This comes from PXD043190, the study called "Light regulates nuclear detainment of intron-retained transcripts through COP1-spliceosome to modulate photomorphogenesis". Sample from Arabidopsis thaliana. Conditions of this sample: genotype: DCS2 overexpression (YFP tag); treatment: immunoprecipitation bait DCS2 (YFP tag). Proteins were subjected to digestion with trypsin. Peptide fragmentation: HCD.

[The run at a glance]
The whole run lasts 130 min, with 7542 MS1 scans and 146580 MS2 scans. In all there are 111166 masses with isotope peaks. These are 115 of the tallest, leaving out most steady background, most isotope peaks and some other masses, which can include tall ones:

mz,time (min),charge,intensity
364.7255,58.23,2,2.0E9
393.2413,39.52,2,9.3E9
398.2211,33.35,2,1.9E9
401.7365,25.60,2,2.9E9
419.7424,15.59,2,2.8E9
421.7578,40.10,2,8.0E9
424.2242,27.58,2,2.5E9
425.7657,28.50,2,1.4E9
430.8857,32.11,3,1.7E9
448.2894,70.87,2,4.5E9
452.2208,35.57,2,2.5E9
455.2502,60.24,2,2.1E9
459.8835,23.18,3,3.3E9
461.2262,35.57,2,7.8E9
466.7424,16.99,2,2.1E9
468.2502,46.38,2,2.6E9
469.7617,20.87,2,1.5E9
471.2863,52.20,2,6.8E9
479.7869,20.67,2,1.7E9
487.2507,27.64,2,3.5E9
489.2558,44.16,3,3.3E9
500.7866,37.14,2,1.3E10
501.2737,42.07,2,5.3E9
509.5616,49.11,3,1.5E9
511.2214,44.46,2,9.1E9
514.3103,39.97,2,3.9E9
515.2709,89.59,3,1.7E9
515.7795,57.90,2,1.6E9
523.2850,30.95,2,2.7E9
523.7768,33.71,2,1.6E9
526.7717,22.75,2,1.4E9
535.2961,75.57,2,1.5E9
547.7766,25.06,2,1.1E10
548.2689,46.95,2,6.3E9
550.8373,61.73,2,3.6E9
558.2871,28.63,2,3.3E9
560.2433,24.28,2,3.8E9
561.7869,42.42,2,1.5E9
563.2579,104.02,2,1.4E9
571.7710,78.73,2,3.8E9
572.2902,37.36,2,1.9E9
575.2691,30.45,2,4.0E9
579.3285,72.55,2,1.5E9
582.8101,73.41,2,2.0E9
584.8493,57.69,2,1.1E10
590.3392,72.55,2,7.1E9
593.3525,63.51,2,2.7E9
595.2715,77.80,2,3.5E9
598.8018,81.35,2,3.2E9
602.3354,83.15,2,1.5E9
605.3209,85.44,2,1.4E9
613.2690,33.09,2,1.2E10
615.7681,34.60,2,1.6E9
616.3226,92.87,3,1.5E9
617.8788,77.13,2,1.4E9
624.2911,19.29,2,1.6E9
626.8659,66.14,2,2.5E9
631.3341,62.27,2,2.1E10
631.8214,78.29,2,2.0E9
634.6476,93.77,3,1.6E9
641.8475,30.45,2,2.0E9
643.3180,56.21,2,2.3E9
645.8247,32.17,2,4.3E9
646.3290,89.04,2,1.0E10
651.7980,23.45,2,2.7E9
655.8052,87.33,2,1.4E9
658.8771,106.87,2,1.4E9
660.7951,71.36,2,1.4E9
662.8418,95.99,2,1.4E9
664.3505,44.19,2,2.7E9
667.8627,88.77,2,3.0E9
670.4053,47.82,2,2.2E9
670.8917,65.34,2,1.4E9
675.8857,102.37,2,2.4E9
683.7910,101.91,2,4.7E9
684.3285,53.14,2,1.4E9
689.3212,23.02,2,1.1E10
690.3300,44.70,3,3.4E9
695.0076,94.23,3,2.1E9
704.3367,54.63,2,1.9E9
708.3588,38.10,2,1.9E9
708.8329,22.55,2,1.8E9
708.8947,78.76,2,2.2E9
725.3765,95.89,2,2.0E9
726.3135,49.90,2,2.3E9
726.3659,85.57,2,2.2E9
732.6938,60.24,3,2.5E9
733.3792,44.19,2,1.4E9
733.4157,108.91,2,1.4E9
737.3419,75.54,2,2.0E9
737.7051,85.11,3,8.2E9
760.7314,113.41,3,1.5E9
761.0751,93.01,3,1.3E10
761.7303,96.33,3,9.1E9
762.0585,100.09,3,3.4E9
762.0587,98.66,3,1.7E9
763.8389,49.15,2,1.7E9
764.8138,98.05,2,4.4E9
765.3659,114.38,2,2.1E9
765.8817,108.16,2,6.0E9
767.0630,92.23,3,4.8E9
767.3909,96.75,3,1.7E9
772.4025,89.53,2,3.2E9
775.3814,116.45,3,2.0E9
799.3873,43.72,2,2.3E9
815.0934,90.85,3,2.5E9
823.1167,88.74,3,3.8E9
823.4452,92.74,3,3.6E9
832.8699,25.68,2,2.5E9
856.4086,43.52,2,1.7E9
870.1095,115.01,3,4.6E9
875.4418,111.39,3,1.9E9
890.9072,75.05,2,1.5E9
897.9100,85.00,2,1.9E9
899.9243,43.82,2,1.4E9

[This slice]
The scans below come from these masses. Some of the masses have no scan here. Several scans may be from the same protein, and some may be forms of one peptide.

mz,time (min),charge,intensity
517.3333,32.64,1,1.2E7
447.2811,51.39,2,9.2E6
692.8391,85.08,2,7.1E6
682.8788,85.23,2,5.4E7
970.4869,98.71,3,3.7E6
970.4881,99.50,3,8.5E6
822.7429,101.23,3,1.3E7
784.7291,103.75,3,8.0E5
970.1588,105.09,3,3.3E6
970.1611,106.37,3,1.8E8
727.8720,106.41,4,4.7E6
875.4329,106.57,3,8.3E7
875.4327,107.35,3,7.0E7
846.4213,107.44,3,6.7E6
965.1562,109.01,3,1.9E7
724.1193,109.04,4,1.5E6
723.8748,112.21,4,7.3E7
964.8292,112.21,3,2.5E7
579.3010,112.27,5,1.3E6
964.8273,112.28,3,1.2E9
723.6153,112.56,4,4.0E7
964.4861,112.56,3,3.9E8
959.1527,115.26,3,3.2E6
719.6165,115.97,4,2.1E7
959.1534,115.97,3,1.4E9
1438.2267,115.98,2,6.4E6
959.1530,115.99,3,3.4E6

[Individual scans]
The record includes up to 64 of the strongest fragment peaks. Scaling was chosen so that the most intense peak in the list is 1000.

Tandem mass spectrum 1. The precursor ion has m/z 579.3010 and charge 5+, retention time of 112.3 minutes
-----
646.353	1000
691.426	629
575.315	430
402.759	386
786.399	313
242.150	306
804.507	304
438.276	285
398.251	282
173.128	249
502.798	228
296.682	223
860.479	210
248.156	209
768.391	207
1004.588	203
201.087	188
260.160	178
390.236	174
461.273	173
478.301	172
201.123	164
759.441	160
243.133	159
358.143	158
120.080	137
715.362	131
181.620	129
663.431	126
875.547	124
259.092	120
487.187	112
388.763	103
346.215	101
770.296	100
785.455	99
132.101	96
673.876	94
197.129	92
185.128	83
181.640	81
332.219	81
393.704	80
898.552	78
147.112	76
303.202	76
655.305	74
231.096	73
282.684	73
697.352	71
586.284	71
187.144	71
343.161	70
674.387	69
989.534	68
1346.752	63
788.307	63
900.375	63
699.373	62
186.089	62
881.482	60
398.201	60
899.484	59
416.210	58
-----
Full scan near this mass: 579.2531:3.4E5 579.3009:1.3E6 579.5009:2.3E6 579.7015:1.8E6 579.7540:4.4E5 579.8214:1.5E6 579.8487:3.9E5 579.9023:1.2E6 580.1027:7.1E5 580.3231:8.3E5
Labelled peaks: 147.112 y1 +K, 303.202 y3 +GV, 390.236 y4 +S, 461.273 y5 +A, 575.315 y6 +N, 646.353 y7 +A, 759.441 y8 +I, 860.479 y9 +T, 989.534 y10 +E, 398.251 b3 +QRI, 248.156 b4++ +P, 296.682 b5++ +P, 691.426 b6 +V, 346.215 b6++, 804.507 b7 +L, 402.759 b7++, 875.547 b8 +A, 438.276 b8++, 1004.588 b9 +E, 502.798 b9++, 1346.752 b12 +LND, 673.876 b12++, 663.431 a6, 185.128 internal LA, 186.089 internal AN, 197.129 internal PV, 201.087 internal AE, 231.096 internal ET, 243.133 internal EL, 259.092 internal EE, 343.161 internal LND, 358.143 internal PME, 478.301 internal PPVLA, 487.187 internal PMEE
Call: QRIPPVLAELNDPMEEAETIANASGVK, high
From: DEAD-box ATP-dependent RNA helicase 35 (RH35, Q9LU46)

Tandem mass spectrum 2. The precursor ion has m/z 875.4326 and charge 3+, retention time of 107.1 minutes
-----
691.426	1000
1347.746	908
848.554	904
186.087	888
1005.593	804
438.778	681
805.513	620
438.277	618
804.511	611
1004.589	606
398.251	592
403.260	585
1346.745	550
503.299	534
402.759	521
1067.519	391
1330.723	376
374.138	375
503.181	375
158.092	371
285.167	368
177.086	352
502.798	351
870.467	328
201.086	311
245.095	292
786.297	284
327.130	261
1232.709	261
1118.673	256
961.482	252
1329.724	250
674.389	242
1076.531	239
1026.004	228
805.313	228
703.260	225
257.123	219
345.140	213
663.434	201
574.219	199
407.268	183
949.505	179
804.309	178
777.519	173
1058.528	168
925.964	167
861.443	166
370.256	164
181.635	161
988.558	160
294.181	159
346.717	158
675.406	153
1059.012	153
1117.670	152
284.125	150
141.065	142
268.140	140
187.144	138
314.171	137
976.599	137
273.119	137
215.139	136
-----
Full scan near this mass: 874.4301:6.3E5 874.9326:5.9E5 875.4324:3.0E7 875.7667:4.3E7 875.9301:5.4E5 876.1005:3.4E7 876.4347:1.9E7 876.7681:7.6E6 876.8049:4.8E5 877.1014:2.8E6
Compared with scan 1, this peptide measures about 268.19 Da lighter. Shared peaks include scan 1's b3, b6, b7, b7++, b8++, b9, b9++ and b12.
Labelled peaks: 177.086 y2 +AS, 285.167 b2 +QR, 398.251 b3 +I, 691.426 b6 +PPV, 804.511 b7 +L, 402.759 b7++, 438.277 b8++ +A, 1004.589 b9 +E, 502.798 b9++, 1117.670 b10 +L, 1346.745 b12 +ND, 273.119 y3-H2O, 345.140 y4-NH3, 268.140 b2-NH3, 1329.724 b12-NH3, 370.256 a3, 663.434 a6, 976.599 a9, 257.123 internal ANA, 294.181 internal PPV, 314.171 internal LAE, 327.130 internal NDP, 374.138 internal PM(+15.99)E, 407.268 internal IPPV, 503.181 internal PM(+15.99)EE, 574.219 internal PM(+15.99)EEA, 703.260 internal PM(+15.99)EEAE, 438.778 b8++ isotope, 805.513 b7 isotope, 1330.723 b12-NH3 isotope
Call: QRIPPVLAELNDPM(+15.99)EEAETIANAS, fairly high
From: DEAD-box ATP-dependent RNA helicase 35 (RH35, Q9LU46)

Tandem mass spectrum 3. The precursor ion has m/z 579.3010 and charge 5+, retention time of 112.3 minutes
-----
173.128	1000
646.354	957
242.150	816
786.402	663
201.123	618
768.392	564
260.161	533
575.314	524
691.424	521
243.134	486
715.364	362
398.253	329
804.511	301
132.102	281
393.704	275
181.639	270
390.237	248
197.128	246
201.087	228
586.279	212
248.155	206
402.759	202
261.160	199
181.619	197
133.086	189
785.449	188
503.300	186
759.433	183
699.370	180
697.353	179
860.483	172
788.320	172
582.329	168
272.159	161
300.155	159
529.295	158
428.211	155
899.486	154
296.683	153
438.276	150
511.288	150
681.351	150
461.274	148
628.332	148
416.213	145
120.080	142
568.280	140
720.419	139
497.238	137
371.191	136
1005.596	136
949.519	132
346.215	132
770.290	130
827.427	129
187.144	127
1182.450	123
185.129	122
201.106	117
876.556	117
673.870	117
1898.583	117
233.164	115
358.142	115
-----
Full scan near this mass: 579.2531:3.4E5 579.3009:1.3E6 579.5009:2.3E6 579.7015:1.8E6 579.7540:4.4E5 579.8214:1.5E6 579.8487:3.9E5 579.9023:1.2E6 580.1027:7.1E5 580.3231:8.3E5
Same precursor as scan 1 and at about the same time. Recurring here: scan 1's b8++, b12++, y4, y5, y6, y7, y8 and y9.
Labelled peaks: 390.237 y4, 461.274 y5 +A, 575.314 y6 +N, 646.354 y7 +A, 759.433 y8 +I, 860.483 y9 +T, 398.253 b3 +QRI, 248.155 b4++ +P, 296.683 b5++ +P, 691.424 b6 +V, 346.215 b6++, 804.511 b7 +L, 402.759 b7++, 438.276 b8++ +A, 673.870 b12++, 628.332 y7-H2O, 358.142 internal PME, 428.211 internal AELN
Call: QRIPPVLAELNDPMEEAETIANASGVK, high
From: DEAD-box ATP-dependent RNA helicase 35 (RH35, Q9LU46)

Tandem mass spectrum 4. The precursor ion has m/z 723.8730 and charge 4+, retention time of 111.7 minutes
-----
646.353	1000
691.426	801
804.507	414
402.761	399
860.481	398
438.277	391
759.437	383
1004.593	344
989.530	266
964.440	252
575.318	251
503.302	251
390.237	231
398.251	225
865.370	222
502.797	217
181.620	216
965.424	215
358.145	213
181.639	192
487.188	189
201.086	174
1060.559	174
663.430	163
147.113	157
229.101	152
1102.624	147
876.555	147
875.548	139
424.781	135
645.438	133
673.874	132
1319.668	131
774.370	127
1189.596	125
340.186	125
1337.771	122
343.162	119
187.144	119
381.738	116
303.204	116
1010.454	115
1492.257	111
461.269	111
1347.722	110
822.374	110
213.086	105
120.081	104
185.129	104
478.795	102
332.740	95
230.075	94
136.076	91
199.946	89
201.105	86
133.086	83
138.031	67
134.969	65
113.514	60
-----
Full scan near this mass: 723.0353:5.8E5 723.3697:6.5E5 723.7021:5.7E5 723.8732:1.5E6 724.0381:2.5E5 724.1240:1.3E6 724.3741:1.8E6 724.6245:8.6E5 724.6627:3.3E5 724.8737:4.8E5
The same neutral mass as scan 1, at another charge. The peaks in common include scan 1's y3, y4, y5, y6, y7, y8, y9 and y10.
Labelled peaks: 147.113 y1 +K, 303.204 y3 +GV, 390.237 y4 +S, 461.269 y5 +A, 575.318 y6 +N, 646.353 y7 +A, 759.437 y8 +I, 860.481 y9 +T, 989.530 y10 +E, 1060.559 y11 +A, 1189.596 y12 +E, 398.251 b3 +QRI, 691.426 b6 +PPV, 804.507 b7 +L, 402.761 b7++, 875.548 b8 +A, 438.277 b8++, 1004.593 b9 +E, 502.797 b9++, 673.874 b12++ +LND, 822.374 y16-H2O++, 663.430 a6, 185.129 internal LA, 201.086 internal AE, 201.105 internal PM-CO, 213.086 internal DP, 229.101 internal PM, 230.075 internal ND, 343.162 internal LND, 358.145 internal PME, 487.188 internal PMEE, 503.302 b9++ isotope, 876.555 b8 isotope
Call: QRIPPVLAELNDPMEEAETIANASGVK, high
From: DEAD-box ATP-dependent RNA helicase 35 (RH35, Q9LU46)

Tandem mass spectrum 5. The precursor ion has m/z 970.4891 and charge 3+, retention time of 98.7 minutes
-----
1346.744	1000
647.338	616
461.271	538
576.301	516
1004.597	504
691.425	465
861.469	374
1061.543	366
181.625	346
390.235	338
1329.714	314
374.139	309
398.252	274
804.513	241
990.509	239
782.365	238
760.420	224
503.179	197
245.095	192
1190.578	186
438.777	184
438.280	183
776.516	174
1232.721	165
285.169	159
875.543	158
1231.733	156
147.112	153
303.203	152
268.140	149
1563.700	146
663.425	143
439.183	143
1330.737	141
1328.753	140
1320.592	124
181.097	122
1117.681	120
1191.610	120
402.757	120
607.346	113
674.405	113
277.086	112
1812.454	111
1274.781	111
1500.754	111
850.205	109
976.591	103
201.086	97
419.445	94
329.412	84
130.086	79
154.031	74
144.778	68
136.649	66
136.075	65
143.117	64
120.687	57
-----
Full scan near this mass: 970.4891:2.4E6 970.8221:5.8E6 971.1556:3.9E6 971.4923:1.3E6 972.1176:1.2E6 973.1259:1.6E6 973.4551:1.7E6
Against scan 1, this peptide measures about 16.98 Da heavier. The peaks in common include that scan's b8, b8++, b9, b12, y1, y3, y4 and y5.
Labelled peaks: 147.112 y1 +K, 303.203 y3 +GV, 390.235 y4 +S, 461.271 y5 +A, 576.301 y6 +N(+0.98), 647.338 y7 +A, 760.420 y8 +I, 861.469 y9 +T, 990.509 y10 +E, 1061.543 y11 +A, 1190.578 y12 +E, 1563.700 y15 +PM(+15.99)E, 782.365 y15++, 285.169 b2 +QR, 398.252 b3 +I, 691.425 b6 +PPV, 804.513 b7 +L, 402.757 b7++, 875.543 b8 +A, 438.280 b8++, 1004.597 b9 +E, 1117.681 b10 +L, 1231.733 b11 +N, 1346.744 b12 +D, 130.086 y1-NH3, 268.140 b2-NH3, 674.405 b6-NH3, 607.346 b11-H2O++, 1328.753 b12-H2O, 1329.714 b12-NH3, 776.516 a7, 976.591 a9, 201.086 internal AE, 245.095 internal PM(+15.99), 277.086 internal M(+15.99)E, 374.139 internal PM(+15.99)E, 503.179 internal PM(+15.99)EE, 438.777 b8++ isotope
Call: QRIPPVLAELNDPM(+15.99)EEAETIAN(+0.98)ASGVK, high
From: DEAD-box ATP-dependent RNA helicase 35 (RH35, Q9LU46)

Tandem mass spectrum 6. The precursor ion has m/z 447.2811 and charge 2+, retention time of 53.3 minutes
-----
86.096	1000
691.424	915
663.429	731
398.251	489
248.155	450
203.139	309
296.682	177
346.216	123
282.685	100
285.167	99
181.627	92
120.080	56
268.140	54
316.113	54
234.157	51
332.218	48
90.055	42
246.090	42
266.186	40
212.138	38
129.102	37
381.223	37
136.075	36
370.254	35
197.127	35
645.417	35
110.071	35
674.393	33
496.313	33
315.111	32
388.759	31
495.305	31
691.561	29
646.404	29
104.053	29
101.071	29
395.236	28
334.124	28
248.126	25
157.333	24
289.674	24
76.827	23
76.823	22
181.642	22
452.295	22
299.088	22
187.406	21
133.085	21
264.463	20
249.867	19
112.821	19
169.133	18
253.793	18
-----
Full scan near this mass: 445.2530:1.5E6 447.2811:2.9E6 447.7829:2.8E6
Against scan 1, the neutral mass is about 1998.92 Da lighter. Shared peaks include scan 1's b3, b4++, b5++, b6 and b6++.
Labelled peaks: 90.055 y1 +A, 203.139 y2 +L, 496.313 y5 +PPV, 285.167 b2 +QR, 398.251 b3 +I, 495.305 b4 +P, 248.155 b4++, 296.682 b5++ +P, 691.424 b6 +V, 346.216 b6++, 268.140 b2-NH3, 381.223 b3-NH3, 674.393 b6-NH3, 101.071 a1, 370.254 a3, 663.429 a6, 169.133 internal PV-CO, 197.127 internal PV, 86.096 immonium L/I
Call: QRIPPVLA, high
From: DEAD-box ATP-dependent RNA helicase 35 (RH35, Q9LU46) (or a close relative)

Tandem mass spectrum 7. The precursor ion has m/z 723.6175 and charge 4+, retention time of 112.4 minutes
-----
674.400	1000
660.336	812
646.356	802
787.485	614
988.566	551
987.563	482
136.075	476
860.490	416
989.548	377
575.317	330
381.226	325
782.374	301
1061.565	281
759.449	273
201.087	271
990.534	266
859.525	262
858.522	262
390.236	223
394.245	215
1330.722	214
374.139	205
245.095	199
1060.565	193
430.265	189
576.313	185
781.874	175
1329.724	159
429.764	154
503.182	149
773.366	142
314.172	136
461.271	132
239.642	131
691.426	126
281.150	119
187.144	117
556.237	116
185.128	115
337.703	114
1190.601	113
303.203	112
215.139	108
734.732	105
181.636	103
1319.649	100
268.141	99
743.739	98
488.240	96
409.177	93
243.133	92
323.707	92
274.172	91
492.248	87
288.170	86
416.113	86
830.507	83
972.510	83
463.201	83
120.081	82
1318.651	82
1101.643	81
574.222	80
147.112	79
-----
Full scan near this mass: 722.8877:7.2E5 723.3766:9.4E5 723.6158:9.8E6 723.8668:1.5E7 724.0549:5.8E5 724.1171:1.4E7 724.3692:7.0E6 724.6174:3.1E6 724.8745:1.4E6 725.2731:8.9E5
Against scan 4, this peptide measures about 1.02 Da lighter. The peaks in common include scan 4's y1, y3, y4, y5, y6, y7, y9 and y11.
Labelled peaks: 147.112 y1 +K, 303.203 y3 +GV, 390.236 y4 +S, 461.271 y5 +A, 575.317 y6 +N, 646.356 y7 +A, 860.490 y9 +TI, 1060.565 y11 +AE, 1318.651 y13 +EE, 781.874 y15++ +PM(+15.99), 268.141 b2 +(-17.03)-QR, 381.226 b3 +I, 239.642 b4++ +P, 288.170 b5++ +P, 674.400 b6 +V, 337.703 b6++, 787.485 b7 +L, 394.245 b7++, 858.522 b8 +A, 429.764 b8++, 987.563 b9 +E, 1329.724 b12 +LND, 972.510 y10-NH3, 773.366 y15-NH3++, 185.128 internal LA, 187.144 internal TI-CO, 201.087 internal AE, 215.139 internal TI, 243.133 internal EL, 245.095 internal PM(+15.99), 314.172 internal LAE, 374.139 internal PM(+15.99)E, 503.182 internal PM(+15.99)EE, 574.222 internal PM(+15.99)EEA, 782.374 y15++ isotope, 859.525 b8 isotope, 988.566 b9 isotope, 1319.649 y13 isotope, 1330.722 b12 isotope
Call: (-17.03)-QRIPPVLAELNDPM(+15.99)EEAETIANASGVK, high
From: DEAD-box ATP-dependent RNA helicase 35 (RH35, Q9LU46)

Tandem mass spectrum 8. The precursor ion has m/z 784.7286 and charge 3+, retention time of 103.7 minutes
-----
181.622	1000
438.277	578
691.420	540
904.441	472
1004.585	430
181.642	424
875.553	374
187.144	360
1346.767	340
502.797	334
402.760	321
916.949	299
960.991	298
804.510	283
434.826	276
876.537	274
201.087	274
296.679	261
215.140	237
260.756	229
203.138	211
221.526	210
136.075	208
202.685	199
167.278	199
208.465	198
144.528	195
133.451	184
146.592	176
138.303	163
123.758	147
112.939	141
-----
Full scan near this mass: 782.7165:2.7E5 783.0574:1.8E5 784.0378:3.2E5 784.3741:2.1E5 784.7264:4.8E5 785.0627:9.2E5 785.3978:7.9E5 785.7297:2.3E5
Relative to scan 2, the neutral mass is about 272.11 Da lighter. Shared peaks include that scan's b6, b7, b7++, b8++, b9, b9++ and b12.
Labelled peaks: 203.138 y2 +IA, 296.679 b5++, 691.420 b6 +V, 804.510 b7 +L, 402.760 b7++, 875.553 b8 +A, 438.277 b8++, 1004.585 b9 +E, 502.797 b9++, 1346.767 b12 +LND
Call: QRIPPVLAELNDPM(+15.99)EEAETIA, fairly high
From: DEAD-box ATP-dependent RNA helicase 35 (RH35, Q9LU46)

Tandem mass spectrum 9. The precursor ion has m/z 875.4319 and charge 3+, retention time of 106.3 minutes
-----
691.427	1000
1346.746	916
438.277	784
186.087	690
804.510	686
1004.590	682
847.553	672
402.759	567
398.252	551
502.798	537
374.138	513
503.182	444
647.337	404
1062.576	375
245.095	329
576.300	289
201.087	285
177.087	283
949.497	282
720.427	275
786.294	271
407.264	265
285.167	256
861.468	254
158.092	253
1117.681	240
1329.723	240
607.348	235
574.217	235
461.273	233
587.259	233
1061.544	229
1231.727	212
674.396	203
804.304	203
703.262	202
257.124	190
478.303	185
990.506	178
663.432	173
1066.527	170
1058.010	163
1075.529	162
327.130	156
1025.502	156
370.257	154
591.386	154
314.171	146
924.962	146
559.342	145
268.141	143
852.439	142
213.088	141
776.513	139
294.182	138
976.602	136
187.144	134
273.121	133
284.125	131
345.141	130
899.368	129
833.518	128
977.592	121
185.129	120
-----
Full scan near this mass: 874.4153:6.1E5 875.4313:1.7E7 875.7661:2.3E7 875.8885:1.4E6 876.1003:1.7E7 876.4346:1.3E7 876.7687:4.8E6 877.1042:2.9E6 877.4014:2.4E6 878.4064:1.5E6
Same precursor as scan 2. Shared peaks include scan 2's b7, b7++, b8++, b9, b9++, b10, b12 and y2.
Labelled peaks: 177.087 y2 +AS, 576.300 y6, 285.167 b2 +QR, 398.252 b3 +I, 691.427 b6 +PPV, 804.510 b7 +L, 402.759 b7++, 438.277 b8++ +A, 1004.590 b9 +E, 502.798 b9++, 1117.681 b10 +L, 559.342 b10++, 1231.727 b11 +N, 1346.746 b12 +D, 924.962 b16++, 1075.529 b19++ +AET, 273.121 y3-H2O, 345.141 y4-NH3, 268.141 b2-NH3, 674.396 b6-NH3, 1329.723 b12-NH3, 1066.527 b19-H2O++, 370.257 a3, 663.432 a6, 776.513 a7, 976.602 a9, 158.092 internal AN-CO, 185.129 internal LA, 186.087 internal AN, 201.087 internal AE, 213.088 internal DP, 245.095 internal PM(+15.99), 257.124 internal ANA, 294.182 internal PPV, 314.171 internal LAE, 327.130 internal NDP, 374.138 internal PM(+15.99)E, 407.264 internal IPPV, 478.303 internal PPVLA, 503.182 internal PM(+15.99)EE, 574.217 internal PM(+15.99)EEA, 607.348 internal PPVLAE, 703.262 internal PM(+15.99)EEAE
Call: QRIPPVLAELNDPM(+15.99)EEAETIANAS, high
From: DEAD-box ATP-dependent RNA helicase 35 (RH35, Q9LU46)

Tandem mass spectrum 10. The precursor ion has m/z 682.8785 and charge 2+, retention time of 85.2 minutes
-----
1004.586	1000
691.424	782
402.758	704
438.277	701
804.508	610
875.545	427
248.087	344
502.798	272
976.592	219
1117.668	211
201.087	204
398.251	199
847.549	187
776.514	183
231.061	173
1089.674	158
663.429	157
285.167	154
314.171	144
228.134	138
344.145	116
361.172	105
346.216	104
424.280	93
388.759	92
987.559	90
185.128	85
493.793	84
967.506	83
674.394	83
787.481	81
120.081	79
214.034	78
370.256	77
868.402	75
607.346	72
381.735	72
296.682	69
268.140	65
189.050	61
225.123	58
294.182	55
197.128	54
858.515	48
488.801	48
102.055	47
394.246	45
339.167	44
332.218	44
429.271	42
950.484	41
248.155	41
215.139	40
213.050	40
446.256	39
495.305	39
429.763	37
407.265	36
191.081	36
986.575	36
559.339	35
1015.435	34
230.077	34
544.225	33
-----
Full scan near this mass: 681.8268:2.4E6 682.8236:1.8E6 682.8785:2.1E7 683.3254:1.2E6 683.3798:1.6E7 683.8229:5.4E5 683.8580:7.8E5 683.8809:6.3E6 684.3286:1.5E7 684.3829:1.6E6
Against scan 6, the neutral mass is about 471.19 Da heavier. The peaks in common include that scan's b2, b3, b4, b6 and b6++. Shifted by that mass: scan 6's y5 to 967.506 (y9 here).
Labelled peaks: 248.087 y2 +ND, 361.172 y3 +L, 967.506 y9, 285.167 b2 +QR, 398.251 b3 +I, 495.305 b4 +P, 691.424 b6 +PV, 346.216 b6++, 804.508 b7 +L, 402.758 b7++, 875.545 b8 +A, 438.277 b8++, 1004.586 b9 +E, 502.798 b9++, 1117.668 b10 +L, 559.339 b10++, 230.077 y2-H2O, 231.061 y2-NH3, 344.145 y3-NH3, 544.225 y5-NH3, 950.484 y9-NH3, 268.140 b2-NH3, 674.394 b6-NH3, 787.481 b7-NH3, 394.246 b7-NH3++, 858.515 b8-NH3, 429.271 b8-H2O++, 429.763 b8-NH3++, 986.575 b9-H2O, 987.559 b9-NH3, 493.793 b9-H2O++, 370.256 a3, 663.429 a6, 776.514 a7, 847.549 a8, 976.592 a9, 1089.674 a10, 185.128 internal LA, 197.128 internal PV, 201.087 internal AE, 228.134 internal LN, 294.182 internal PPV, 314.171 internal LAE, 407.265 internal IPPV, 607.346 internal PPVLAE, 102.055 immonium E
Call: QRIPPVLAELND, high
From: DEAD-box ATP-dependent RNA helicase 35 (RH35, Q9LU46)

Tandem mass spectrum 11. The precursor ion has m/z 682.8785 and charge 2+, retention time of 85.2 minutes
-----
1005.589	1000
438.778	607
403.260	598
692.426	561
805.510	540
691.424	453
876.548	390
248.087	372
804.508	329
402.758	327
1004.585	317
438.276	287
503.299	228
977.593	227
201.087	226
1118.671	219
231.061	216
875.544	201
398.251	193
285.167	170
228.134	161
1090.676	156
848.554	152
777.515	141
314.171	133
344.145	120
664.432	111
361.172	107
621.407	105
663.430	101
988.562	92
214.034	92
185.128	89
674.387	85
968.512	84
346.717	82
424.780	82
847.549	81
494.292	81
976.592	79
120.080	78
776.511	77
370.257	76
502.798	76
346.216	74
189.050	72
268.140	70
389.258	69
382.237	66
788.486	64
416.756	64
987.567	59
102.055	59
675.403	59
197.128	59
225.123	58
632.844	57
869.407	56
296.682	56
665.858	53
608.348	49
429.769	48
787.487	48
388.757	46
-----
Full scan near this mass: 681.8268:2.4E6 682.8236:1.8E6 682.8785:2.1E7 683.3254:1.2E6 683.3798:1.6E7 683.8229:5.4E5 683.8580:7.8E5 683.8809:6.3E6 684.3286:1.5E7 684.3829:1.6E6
Same precursor as scan 10 and at about the same time. The peaks in common include that scan's b7, b7++, b8, b8++, b9, b9++, y2 and y3.
Labelled peaks: 248.087 y2 +ND, 361.172 y3 +L, 285.167 b2 +QR, 398.251 b3 +I, 691.424 b6 +PPV, 346.216 b6++, 804.508 b7 +L, 402.758 b7++, 875.544 b8 +A, 438.276 b8++, 1004.585 b9 +E, 502.798 b9++, 231.061 y2-NH3, 344.145 y3-NH3, 268.140 b2-NH3, 787.487 b7-NH3, 987.567 b9-NH3, 370.257 a3, 663.430 a6, 776.511 a7, 847.549 a8, 976.592 a9, 314.171 internal LAE, 102.055 immonium E
Call: QRIPPVLAELND, high
From: DEAD-box ATP-dependent RNA helicase 35 (RH35, Q9LU46)

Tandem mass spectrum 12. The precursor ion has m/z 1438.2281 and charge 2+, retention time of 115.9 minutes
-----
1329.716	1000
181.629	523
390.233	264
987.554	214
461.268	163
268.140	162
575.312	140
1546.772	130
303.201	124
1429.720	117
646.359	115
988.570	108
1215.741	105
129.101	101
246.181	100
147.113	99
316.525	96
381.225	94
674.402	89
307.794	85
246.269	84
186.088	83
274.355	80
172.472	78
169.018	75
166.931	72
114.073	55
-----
Compared with scan 7, this peptide measures about 16.00 Da lighter. Recurring here: scan 7's b9, b12, y1, y3, y4, y5, y6 and y7.
Labelled peaks: 147.113 y1 +K, 246.181 y2 +V, 303.201 y3 +G, 390.233 y4 +S, 461.268 y5 +A, 575.312 y6 +N, 646.359 y7 +A, 268.140 b2 +(-17.03)-QR, 381.225 b3 +I, 674.402 b6 +PPV, 987.554 b9 +LAE, 1329.716 b12 +LND, 129.101 y1-H2O, 1429.720 prec-NH3++, 186.088 internal AN
Call: (-17.03)-QRIPPVLAELNDPMEEAETIANASGVK, fairly high
From: DEAD-box ATP-dependent RNA helicase 35 (RH35, Q9LU46)

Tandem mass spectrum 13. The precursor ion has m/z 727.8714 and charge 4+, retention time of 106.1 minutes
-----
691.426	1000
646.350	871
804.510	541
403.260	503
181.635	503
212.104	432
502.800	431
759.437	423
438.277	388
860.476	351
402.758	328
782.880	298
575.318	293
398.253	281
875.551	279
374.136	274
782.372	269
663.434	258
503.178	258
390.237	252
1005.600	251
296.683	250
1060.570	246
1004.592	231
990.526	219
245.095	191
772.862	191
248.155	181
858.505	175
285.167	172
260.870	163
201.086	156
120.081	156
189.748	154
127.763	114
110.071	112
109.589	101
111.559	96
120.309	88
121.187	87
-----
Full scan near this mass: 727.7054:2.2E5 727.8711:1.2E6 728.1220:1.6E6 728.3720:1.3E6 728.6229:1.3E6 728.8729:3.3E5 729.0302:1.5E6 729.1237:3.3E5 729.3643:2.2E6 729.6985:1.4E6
Relative to scan 5, this peptide measures about 0.99 Da lighter. Shared peaks include that scan's b3, b6, b7, b7++, b8, b8++, b9 and y4. Moved by the same mass: that scan's y6 to 575.318, y7 to 646.350, y8 to 759.437, y9 to 860.476, y11 to 1060.570.
Labelled peaks: 390.237 y4, 575.318 y6 +NA, 646.350 y7 +A, 759.437 y8 +I, 860.476 y9 +T, 1060.570 y11 +AE, 285.167 b2 +QR, 398.253 b3 +I, 248.155 b4++ +P, 296.683 b5++ +P, 691.426 b6 +V, 804.510 b7 +L, 402.758 b7++, 875.551 b8 +A, 438.277 b8++, 1004.592 b9 +E, 502.800 b9++, 772.862 y15-H2O++, 663.434 a6, 201.086 internal AE, 245.095 internal PM(+15.99), 374.136 internal PM(+15.99)E, 503.178 internal PM(+15.99)EE, 1005.600 b9 isotope
Call: QRIPPVLAELNDPM(+15.99)EEAETIANASGVK, high
From: DEAD-box ATP-dependent RNA helicase 35 (RH35, Q9LU46)

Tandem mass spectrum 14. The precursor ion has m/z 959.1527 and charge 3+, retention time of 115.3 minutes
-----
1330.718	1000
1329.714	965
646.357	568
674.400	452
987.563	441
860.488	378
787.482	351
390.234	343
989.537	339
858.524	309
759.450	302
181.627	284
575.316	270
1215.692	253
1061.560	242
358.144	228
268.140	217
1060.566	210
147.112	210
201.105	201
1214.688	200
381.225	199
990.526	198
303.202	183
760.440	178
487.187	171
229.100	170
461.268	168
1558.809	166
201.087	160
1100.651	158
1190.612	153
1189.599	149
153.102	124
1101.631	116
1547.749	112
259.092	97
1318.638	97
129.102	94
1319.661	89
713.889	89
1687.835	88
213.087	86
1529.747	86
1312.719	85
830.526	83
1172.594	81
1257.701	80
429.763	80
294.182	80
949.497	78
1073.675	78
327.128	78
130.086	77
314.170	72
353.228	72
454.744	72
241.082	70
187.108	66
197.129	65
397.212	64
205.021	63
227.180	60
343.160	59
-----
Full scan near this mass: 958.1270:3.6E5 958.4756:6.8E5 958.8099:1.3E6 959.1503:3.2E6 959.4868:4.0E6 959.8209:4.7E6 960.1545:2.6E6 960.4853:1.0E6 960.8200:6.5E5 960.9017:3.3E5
Same neutral mass as scan 12, in a different charge state. The peaks in common include scan 12's b9, b12, y1, y3, y4, y5, y6 and y7.
Labelled peaks: 147.112 y1 +K, 303.202 y3 +GV, 390.234 y4 +S, 461.268 y5 +A, 575.316 y6 +N, 646.357 y7 +A, 860.488 y9 +TI, 989.537 y10 +E, 1060.566 y11 +A, 1189.599 y12 +E, 1318.638 y13 +E, 268.140 b2 +(-17.03)-QR, 381.225 b3 +I, 674.400 b6 +PPV, 787.482 b7 +L, 858.524 b8 +A, 429.763 b8++, 987.563 b9 +E, 1100.651 b10 +L, 1214.688 b11 +N, 1329.714 b12 +D, 713.889 b13++ +P, 129.102 y1-H2O, 130.086 y1-NH3, 187.108 y4-NH3++, 1172.594 y12-NH3, 353.228 a3, 830.526 a8, 197.129 internal PV, 201.087 internal AE, 201.105 internal PM-CO, 213.087 internal DP, 229.100 internal PM, 241.082 internal EE-H2O, 259.092 internal EE, 294.182 internal PPV, 314.170 internal LAE, 327.128 internal NDP, 343.160 internal LND, 358.144 internal PME, 487.187 internal PMEE, 1061.560 y11 isotope, 1190.612 y12 isotope, 1215.692 b11 isotope, 1330.718 b12 isotope
Call: (-17.03)-QRIPPVLAELNDPMEEAETIANASGVK, high
From: DEAD-box ATP-dependent RNA helicase 35 (RH35, Q9LU46)

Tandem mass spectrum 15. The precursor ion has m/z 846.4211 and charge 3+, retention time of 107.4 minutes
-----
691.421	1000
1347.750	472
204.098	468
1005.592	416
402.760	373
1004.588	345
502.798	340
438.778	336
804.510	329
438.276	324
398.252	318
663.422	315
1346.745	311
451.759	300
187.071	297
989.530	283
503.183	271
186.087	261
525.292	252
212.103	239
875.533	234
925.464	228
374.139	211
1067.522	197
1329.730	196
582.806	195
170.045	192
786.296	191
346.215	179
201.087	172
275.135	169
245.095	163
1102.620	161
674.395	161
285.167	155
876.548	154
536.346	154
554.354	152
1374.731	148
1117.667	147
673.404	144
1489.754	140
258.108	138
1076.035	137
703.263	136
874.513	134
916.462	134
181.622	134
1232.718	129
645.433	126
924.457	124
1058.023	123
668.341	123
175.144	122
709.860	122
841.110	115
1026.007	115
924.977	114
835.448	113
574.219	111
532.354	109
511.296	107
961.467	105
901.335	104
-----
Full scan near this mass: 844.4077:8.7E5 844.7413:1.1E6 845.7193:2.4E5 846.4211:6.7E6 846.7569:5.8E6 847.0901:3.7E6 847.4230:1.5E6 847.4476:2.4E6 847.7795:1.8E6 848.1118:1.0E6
Against scan 9, this peptide measures about 87.03 Da lighter. Shared peaks include that scan's b6, b7, b7++, b8++, b9, b9++, b10 and b12.
Labelled peaks: 204.098 y2 +NA, 275.135 y3 +A, 285.167 b2 +QR, 398.252 b3 +I, 691.421 b6 +PPV, 346.215 b6++, 804.510 b7 +L, 402.760 b7++, 438.276 b8++ +A, 1004.588 b9 +E, 502.798 b9++, 1117.667 b10 +L, 1346.745 b12 +ND, 186.087 y2-H2O, 187.071 y2-NH3, 258.108 y3-NH3, 674.395 b6-NH3, 1329.730 b12-NH3, 201.087 internal AE, 245.095 internal PM(+15.99), 374.139 internal PM(+15.99)E, 503.183 internal PM(+15.99)EE, 574.219 internal PM(+15.99)EEA, 703.263 internal PM(+15.99)EEAE, 438.778 b8++ isotope, 1005.592 b9 isotope, 1347.750 b12 isotope
Call: QRIPPVLAELNDPM(+15.99)EEAETIANA, high
From: DEAD-box ATP-dependent RNA helicase 35 (RH35, Q9LU46)

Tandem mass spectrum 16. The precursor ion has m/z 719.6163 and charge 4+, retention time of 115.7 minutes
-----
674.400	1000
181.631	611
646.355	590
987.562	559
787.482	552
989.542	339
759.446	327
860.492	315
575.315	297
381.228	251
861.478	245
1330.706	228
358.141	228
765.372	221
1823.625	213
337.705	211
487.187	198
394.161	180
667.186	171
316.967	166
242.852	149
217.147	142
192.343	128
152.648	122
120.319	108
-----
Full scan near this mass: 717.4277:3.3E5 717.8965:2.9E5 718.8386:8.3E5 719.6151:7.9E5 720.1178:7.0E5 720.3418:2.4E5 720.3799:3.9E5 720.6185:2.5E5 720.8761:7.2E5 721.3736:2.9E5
The same neutral mass as scan 14, in a different charge state and at about the same time. Recurring here: scan 14's b3, b6, b7, b9, y6, y7, y9 and y10.
Labelled peaks: 575.315 y6, 646.355 y7 +A, 759.446 y8 +I, 860.492 y9 +T, 989.542 y10 +E, 381.228 b3 +(-17.03)-QRI, 674.400 b6 +PPV, 337.705 b6++, 787.482 b7 +L, 987.562 b9 +AE, 765.372 y15-NH3++, 487.187 internal PMEE
Call: (-17.03)-QRIPPVLAELNDPMEEAETIANASGVK, fairly high
From: DEAD-box ATP-dependent RNA helicase 35 (RH35, Q9LU46)

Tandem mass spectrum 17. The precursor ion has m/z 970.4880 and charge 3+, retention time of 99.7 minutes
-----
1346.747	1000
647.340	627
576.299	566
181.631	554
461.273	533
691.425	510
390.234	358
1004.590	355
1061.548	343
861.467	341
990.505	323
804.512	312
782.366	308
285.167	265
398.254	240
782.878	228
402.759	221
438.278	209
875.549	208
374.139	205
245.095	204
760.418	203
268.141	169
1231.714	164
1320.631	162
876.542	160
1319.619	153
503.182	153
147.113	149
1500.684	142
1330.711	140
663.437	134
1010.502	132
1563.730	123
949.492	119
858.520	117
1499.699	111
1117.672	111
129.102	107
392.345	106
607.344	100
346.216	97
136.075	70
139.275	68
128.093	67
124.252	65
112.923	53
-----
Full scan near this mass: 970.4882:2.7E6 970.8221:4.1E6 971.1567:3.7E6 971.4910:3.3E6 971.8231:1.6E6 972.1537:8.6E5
The same precursor as scan 5. The peaks in common include that scan's y6, y7, y8, y9, y10, y11, y15 and y15++.
Labelled peaks: 147.113 y1 +K, 390.234 y4 +SGV, 461.273 y5 +A, 576.299 y6 +N(+0.98), 647.340 y7 +A, 760.418 y8 +I, 861.467 y9 +T, 990.505 y10 +E, 1061.548 y11 +A, 1319.619 y13 +EE, 1563.730 y15 +PM(+15.99), 782.366 y15++, 285.167 b2 +QR, 398.254 b3 +I, 691.425 b6 +PPV, 346.216 b6++, 804.512 b7 +L, 402.759 b7++, 875.549 b8 +A, 438.278 b8++, 1004.590 b9 +E, 1117.672 b10 +L, 1231.714 b11 +N, 1346.747 b12 +D, 129.102 y1-H2O, 268.141 b2-NH3, 858.520 b8-NH3, 245.095 internal PM(+15.99), 374.139 internal PM(+15.99)E, 503.182 internal PM(+15.99)EE, 607.344 internal PPVLAE, 1320.631 y13 isotope
Call: QRIPPVLAELNDPM(+15.99)EEAETIAN(+0.98)ASGVK, high
From: DEAD-box ATP-dependent RNA helicase 35 (RH35, Q9LU46)

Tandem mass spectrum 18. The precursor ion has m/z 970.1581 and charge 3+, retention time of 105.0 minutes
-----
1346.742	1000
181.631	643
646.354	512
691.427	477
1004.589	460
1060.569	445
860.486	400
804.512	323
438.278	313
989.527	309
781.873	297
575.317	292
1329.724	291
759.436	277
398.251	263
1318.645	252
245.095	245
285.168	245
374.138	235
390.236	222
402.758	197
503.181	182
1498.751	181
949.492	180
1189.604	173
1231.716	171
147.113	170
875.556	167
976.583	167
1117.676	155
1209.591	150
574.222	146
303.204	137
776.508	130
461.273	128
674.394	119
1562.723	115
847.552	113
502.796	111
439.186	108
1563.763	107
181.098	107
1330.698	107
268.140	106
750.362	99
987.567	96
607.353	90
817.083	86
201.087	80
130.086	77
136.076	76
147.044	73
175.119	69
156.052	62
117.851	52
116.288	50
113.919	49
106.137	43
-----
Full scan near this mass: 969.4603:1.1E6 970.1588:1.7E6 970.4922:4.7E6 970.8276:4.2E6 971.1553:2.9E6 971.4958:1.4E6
Same neutral mass as scan 13, in a different charge state. The peaks in common include scan 13's b9, b9++, y4, y6, y7, y8, y9 and y11.
Labelled peaks: 147.113 y1 +K, 303.204 y3 +GV, 390.236 y4 +S, 461.273 y5 +A, 575.317 y6 +N, 646.354 y7 +A, 759.436 y8 +I, 860.486 y9 +T, 989.527 y10 +E, 1060.569 y11 +A, 1189.604 y12 +E, 1318.645 y13 +E, 781.873 y15++ +PM(+15.99), 285.168 b2 +QR, 398.251 b3 +I, 691.427 b6 +PPV, 804.512 b7 +L, 402.758 b7++, 875.556 b8 +A, 438.278 b8++, 1004.589 b9 +E, 502.796 b9++, 1117.676 b10 +L, 1231.716 b11 +N, 1346.742 b12 +D, 130.086 y1-NH3, 1498.751 y15-CH4SO, 268.140 b2-NH3, 674.394 b6-NH3, 987.567 b9-NH3, 607.353 b11-H2O++, 1329.724 b12-NH3, 847.552 a8, 201.087 internal AE, 245.095 internal PM(+15.99), 374.138 internal PM(+15.99)E, 503.181 internal PM(+15.99)EE, 574.222 internal PM(+15.99)EEA
Call: QRIPPVLAELNDPM(+15.99)EEAETIANASGVK, high
From: DEAD-box ATP-dependent RNA helicase 35 (RH35, Q9LU46)

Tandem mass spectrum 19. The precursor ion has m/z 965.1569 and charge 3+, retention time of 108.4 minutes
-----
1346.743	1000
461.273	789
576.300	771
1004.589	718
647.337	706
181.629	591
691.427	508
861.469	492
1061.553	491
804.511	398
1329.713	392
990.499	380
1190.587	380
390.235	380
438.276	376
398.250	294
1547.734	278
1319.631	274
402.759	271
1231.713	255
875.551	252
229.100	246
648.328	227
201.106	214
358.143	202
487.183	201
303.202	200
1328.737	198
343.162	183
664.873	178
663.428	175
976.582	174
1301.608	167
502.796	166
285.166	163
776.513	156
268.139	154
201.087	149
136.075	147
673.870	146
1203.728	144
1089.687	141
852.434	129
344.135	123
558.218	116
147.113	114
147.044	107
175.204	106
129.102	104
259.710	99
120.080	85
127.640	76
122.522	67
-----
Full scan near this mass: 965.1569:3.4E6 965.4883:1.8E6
Against scan 1, this peptide measures about 0.98 Da heavier. Shared peaks include that scan's b9, b9++, b12, b12++, y1, y3, y4 and y5. Shifted by that mass: that scan's y6 to 576.300, y7 to 647.337, y9 to 861.469, y10 to 990.499.
Labelled peaks: 147.113 y1 +K, 303.202 y3 +GV, 390.235 y4 +S, 461.273 y5 +A, 576.300 y6 +N(+0.98), 647.337 y7 +A, 861.469 y9 +TI, 990.499 y10 +E, 1061.553 y11 +A, 1190.587 y12 +E, 1319.631 y13 +E, 1547.734 y15 +PM, 285.166 b2 +QR, 398.250 b3 +I, 691.427 b6 +PPV, 804.511 b7 +L, 402.759 b7++, 875.551 b8 +A, 438.276 b8++, 1004.589 b9 +E, 502.796 b9++, 1231.713 b11 +LN, 1346.743 b12 +D, 673.870 b12++, 852.434 b15++ +PME, 129.102 y1-H2O, 1301.608 y13-H2O, 268.139 b2-NH3, 1328.737 b12-H2O, 1329.713 b12-NH3, 664.873 b12-H2O++, 663.428 a6, 776.513 a7, 1203.728 a11, 201.087 internal AE, 201.106 internal PM-CO, 229.100 internal PM, 343.162 internal LND, 358.143 internal PME, 487.183 internal PMEE
Call: QRIPPVLAELNDPMEEAETIAN(+0.98)ASGVK, high
From: DEAD-box ATP-dependent RNA helicase 35 (RH35, Q9LU46)

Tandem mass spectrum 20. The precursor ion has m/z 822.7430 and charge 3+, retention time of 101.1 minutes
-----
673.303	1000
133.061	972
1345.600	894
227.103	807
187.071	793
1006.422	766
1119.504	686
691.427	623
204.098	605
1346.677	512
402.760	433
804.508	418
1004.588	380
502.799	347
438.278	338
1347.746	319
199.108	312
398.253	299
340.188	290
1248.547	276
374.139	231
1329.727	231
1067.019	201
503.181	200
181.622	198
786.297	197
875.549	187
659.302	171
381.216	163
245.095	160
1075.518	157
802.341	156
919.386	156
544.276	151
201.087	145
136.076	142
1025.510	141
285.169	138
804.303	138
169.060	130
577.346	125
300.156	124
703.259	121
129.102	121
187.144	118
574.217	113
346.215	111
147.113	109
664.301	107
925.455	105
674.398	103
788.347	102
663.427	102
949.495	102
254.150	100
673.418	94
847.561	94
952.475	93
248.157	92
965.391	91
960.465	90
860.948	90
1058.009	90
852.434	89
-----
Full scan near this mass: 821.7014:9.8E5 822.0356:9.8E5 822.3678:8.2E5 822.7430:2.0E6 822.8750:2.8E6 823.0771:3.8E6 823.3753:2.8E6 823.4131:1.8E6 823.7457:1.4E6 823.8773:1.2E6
Relative to scan 15, this peptide measures about 71.03 Da lighter. The peaks in common include that scan's b3, b6, b6++, b7, b7++, b8++, b9 and b9++. Shifted by that mass: scan 15's y2 to 133.061 (y1 here), y3 to 204.098 (y2 here).
Labelled peaks: 133.061 y1 +N, 204.098 y2 +A, 285.169 b2 +QR, 398.253 b3 +I, 248.157 b4++ +P, 691.427 b6 +PV, 346.215 b6++, 804.508 b7 +L, 402.760 b7++, 875.549 b8 +A, 438.278 b8++, 1004.588 b9 +E, 502.799 b9++, 1075.518 b19++, 187.071 y2-NH3, 300.156 y3-NH3, 673.418 b6-H2O, 674.398 b6-NH3, 1329.727 b12-NH3, 1067.019 b19-NH3++, 663.427 a6, 201.087 internal AE, 245.095 internal PM(+15.99), 374.139 internal PM(+15.99)E, 503.181 internal PM(+15.99)EE, 574.217 internal PM(+15.99)EEA, 703.259 internal PM(+15.99)EEAE
Call: QRIPPVLAELNDPM(+15.99)EEAETIAN, high
From: DEAD-box ATP-dependent RNA helicase 35 (RH35, Q9LU46)

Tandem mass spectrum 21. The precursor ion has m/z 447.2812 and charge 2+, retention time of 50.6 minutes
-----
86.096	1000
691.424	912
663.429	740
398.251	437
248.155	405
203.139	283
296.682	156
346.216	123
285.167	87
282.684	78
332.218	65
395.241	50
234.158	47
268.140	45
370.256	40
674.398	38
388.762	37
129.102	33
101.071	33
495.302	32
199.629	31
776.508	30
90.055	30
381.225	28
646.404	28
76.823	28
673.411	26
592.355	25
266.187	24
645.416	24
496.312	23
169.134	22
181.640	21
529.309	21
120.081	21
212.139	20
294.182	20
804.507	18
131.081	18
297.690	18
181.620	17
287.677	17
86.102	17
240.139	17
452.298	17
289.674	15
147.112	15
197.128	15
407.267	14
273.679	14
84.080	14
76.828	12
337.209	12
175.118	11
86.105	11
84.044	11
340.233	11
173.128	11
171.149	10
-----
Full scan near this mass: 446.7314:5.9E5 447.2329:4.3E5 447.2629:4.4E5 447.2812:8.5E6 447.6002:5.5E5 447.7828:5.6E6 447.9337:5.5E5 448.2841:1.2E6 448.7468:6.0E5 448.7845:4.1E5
The same precursor as scan 6, but 3 min earlier. The peaks in common include scan 6's b4, b4++, b5++, b6, b6++, y1, y2 and y5.
Labelled peaks: 90.055 y1 +A, 203.139 y2 +L, 496.312 y5 +PPV, 285.167 b2 +QR, 398.251 b3 +I, 495.302 b4 +P, 248.155 b4++, 592.355 b5 +P, 296.682 b5++, 691.424 b6 +V, 346.216 b6++, 804.507 b7 +L, 268.140 b2-NH3, 381.225 b3-NH3, 287.677 b5-H2O++, 673.411 b6-H2O, 674.398 b6-NH3, 337.209 b6-H2O++, 101.071 a1, 370.256 a3, 663.429 a6, 776.508 a7, 169.134 internal PV-CO, 197.128 internal PV, 294.182 internal PPV, 407.267 internal IPPV, 84.044 immonium Q-NH3, 86.096 immonium L/I
Call: QRIPPVLA, high
From: DEAD-box ATP-dependent RNA helicase 35 (RH35, Q9LU46) (or a close relative)

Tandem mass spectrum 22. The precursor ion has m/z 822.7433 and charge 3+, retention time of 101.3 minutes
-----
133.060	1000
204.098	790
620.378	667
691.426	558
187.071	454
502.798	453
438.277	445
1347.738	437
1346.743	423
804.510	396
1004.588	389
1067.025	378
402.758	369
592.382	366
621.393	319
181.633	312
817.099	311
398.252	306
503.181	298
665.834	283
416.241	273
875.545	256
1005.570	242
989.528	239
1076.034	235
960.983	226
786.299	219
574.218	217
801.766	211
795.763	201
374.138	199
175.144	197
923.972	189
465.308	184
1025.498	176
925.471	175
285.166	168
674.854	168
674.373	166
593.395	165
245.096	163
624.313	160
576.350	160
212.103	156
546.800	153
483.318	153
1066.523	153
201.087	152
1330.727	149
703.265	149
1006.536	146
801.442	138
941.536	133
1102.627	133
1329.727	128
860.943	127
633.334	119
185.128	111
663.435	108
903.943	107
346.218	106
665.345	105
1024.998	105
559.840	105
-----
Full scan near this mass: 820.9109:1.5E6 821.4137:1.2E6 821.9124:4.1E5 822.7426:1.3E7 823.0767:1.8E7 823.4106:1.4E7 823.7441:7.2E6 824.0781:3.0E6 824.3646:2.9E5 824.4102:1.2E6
Same precursor as scan 20 and at about the same time. The peaks in common include that scan's b7, b7++, b8, b8++, b9, b9++, y1 and y2.
Labelled peaks: 133.060 y1 +N, 204.098 y2 +A, 285.166 b2 +QR, 398.252 b3 +I, 691.426 b6 +PPV, 346.218 b6++, 804.510 b7 +L, 402.758 b7++, 875.545 b8 +A, 438.277 b8++, 1004.588 b9 +E, 502.798 b9++, 1346.743 b12 +LND, 1024.998 b18++, 187.071 y2-NH3, 1329.727 b12-NH3, 1066.523 b19-H2O++, 663.435 a6, 185.128 internal LA, 201.087 internal AE, 245.096 internal PM(+15.99), 374.138 internal PM(+15.99)E, 503.181 internal PM(+15.99)EE, 574.218 internal PM(+15.99)EEA, 703.265 internal PM(+15.99)EEAE, 1025.498 b18++ isotope, 1067.025 b19-H2O++ isotope, 1330.727 b12-NH3 isotope, 1347.738 b12 isotope
Call: QRIPPVLAELNDPM(+15.99)EEAETIAN, fairly high
From: DEAD-box ATP-dependent RNA helicase 35 (RH35, Q9LU46)

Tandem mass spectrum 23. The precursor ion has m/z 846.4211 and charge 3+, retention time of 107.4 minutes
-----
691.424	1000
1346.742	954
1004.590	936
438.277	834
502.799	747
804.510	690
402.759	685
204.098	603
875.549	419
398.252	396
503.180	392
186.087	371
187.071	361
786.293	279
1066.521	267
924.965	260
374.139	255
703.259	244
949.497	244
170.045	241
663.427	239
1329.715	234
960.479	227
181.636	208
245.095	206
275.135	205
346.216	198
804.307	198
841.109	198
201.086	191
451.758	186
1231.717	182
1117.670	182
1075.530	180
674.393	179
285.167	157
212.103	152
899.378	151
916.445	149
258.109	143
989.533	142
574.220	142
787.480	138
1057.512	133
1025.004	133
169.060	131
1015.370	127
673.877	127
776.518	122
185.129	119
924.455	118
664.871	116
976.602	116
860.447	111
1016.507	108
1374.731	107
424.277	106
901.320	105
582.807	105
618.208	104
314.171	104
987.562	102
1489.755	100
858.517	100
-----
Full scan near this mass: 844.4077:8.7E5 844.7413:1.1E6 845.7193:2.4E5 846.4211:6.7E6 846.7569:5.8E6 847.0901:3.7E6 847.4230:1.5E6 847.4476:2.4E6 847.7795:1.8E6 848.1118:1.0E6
The same precursor as scan 15 and at about the same time. The peaks in common include that scan's b7++, b8++, b9, b9++, b10, b12, y2 and y3.
Labelled peaks: 204.098 y2 +NA, 275.135 y3 +A, 285.167 b2 +QR, 398.252 b3 +I, 691.424 b6 +PPV, 346.216 b6++, 804.510 b7 +L, 402.759 b7++, 875.549 b8 +A, 438.277 b8++, 1004.590 b9 +E, 502.799 b9++, 1117.670 b10 +L, 1231.717 b11 +N, 1346.742 b12 +D, 673.877 b12++, 860.447 b15++ +PM(+15.99)E, 924.965 b16++ +E, 960.479 b17++ +A, 1025.004 b18++ +E, 1075.530 b19++ +T, 186.087 y2-H2O, 187.071 y2-NH3, 258.109 y3-NH3, 674.393 b6-NH3, 787.480 b7-NH3, 858.517 b8-NH3, 987.562 b9-NH3, 1329.715 b12-NH3, 664.871 b12-H2O++, 916.445 b16-NH3++, 1066.521 b19-H2O++, 663.427 a6, 776.518 a7, 185.129 internal LA, 201.086 internal AE, 245.095 internal PM(+15.99), 314.171 internal LAE, 374.139 internal PM(+15.99)E, 503.180 internal PM(+15.99)EE, 574.220 internal PM(+15.99)EEA, 703.259 internal PM(+15.99)EEAE
Call: QRIPPVLAELNDPM(+15.99)EEAETIANA, high
From: DEAD-box ATP-dependent RNA helicase 35 (RH35, Q9LU46)

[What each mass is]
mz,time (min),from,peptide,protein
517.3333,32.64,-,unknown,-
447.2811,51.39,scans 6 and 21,QRIPPVLA,RH35 (or a close relative)
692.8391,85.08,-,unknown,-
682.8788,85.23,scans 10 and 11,QRIPPVLAELND,RH35
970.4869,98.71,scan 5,QRIPPVLAELNDPM(+15.99)EEAETIAN(+0.98)ASGVK,RH35
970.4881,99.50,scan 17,QRIPPVLAELNDPM(+15.99)EEAETIAN(+0.98)ASGVK,RH35
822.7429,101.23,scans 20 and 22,QRIPPVLAELNDPM(+15.99)EEAETIAN,RH35
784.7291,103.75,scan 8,QRIPPVLAELNDPM(+15.99)EEAETIA,RH35
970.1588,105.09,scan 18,QRIPPVLAELNDPM(+15.99)EEAETIANASGVK,RH35
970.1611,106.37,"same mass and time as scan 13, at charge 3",QRIPPVLAELNDPM(+15.99)EEAETIANASGVK,RH35
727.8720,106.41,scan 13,QRIPPVLAELNDPM(+15.99)EEAETIANASGVK,RH35
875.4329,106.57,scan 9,QRIPPVLAELNDPM(+15.99)EEAETIANAS,RH35
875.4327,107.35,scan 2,QRIPPVLAELNDPM(+15.99)EEAETIANAS,RH35
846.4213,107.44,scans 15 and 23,QRIPPVLAELNDPM(+15.99)EEAETIANA,RH35
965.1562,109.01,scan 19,QRIPPVLAELNDPMEEAETIAN(+0.98)ASGVK,RH35
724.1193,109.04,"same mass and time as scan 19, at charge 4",QRIPPVLAELNDPMEEAETIAN(+0.98)ASGVK,RH35
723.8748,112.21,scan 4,QRIPPVLAELNDPMEEAETIANASGVK,RH35
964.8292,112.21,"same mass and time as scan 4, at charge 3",QRIPPVLAELNDPMEEAETIANASGVK,RH35
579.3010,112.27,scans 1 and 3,QRIPPVLAELNDPMEEAETIANASGVK,RH35
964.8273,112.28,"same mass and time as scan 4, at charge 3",QRIPPVLAELNDPMEEAETIANASGVK,RH35
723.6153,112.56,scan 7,(-17.03)-QRIPPVLAELNDPM(+15.99)EEAETIANASGVK,RH35
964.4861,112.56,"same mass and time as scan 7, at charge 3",(-17.03)-QRIPPVLAELNDPM(+15.99)EEAETIANASGVK,RH35
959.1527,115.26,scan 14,(-17.03)-QRIPPVLAELNDPMEEAETIANASGVK,RH35
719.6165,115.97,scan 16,(-17.03)-QRIPPVLAELNDPMEEAETIANASGVK,RH35
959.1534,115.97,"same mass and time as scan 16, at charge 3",(-17.03)-QRIPPVLAELNDPMEEAETIANASGVK,RH35
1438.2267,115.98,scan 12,(-17.03)-QRIPPVLAELNDPMEEAETIANASGVK,RH35
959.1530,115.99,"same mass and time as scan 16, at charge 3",(-17.03)-QRIPPVLAELNDPMEEAETIANASGVK,RH35

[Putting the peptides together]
- Scans 1, 2, 3, 4, 5, 6, 7, 8, 9, 10, 11, 12, 13, 14, 15, 16, 17, 18, 19, 20, 21, 22 and 23: 7 peptides of DEAD-box ATP-dependent RNA helicase 35 (RH35, Q9LU46). These scans cover residues 522-548 of its 591 residues. 1 of the peptides could also come from a close relative.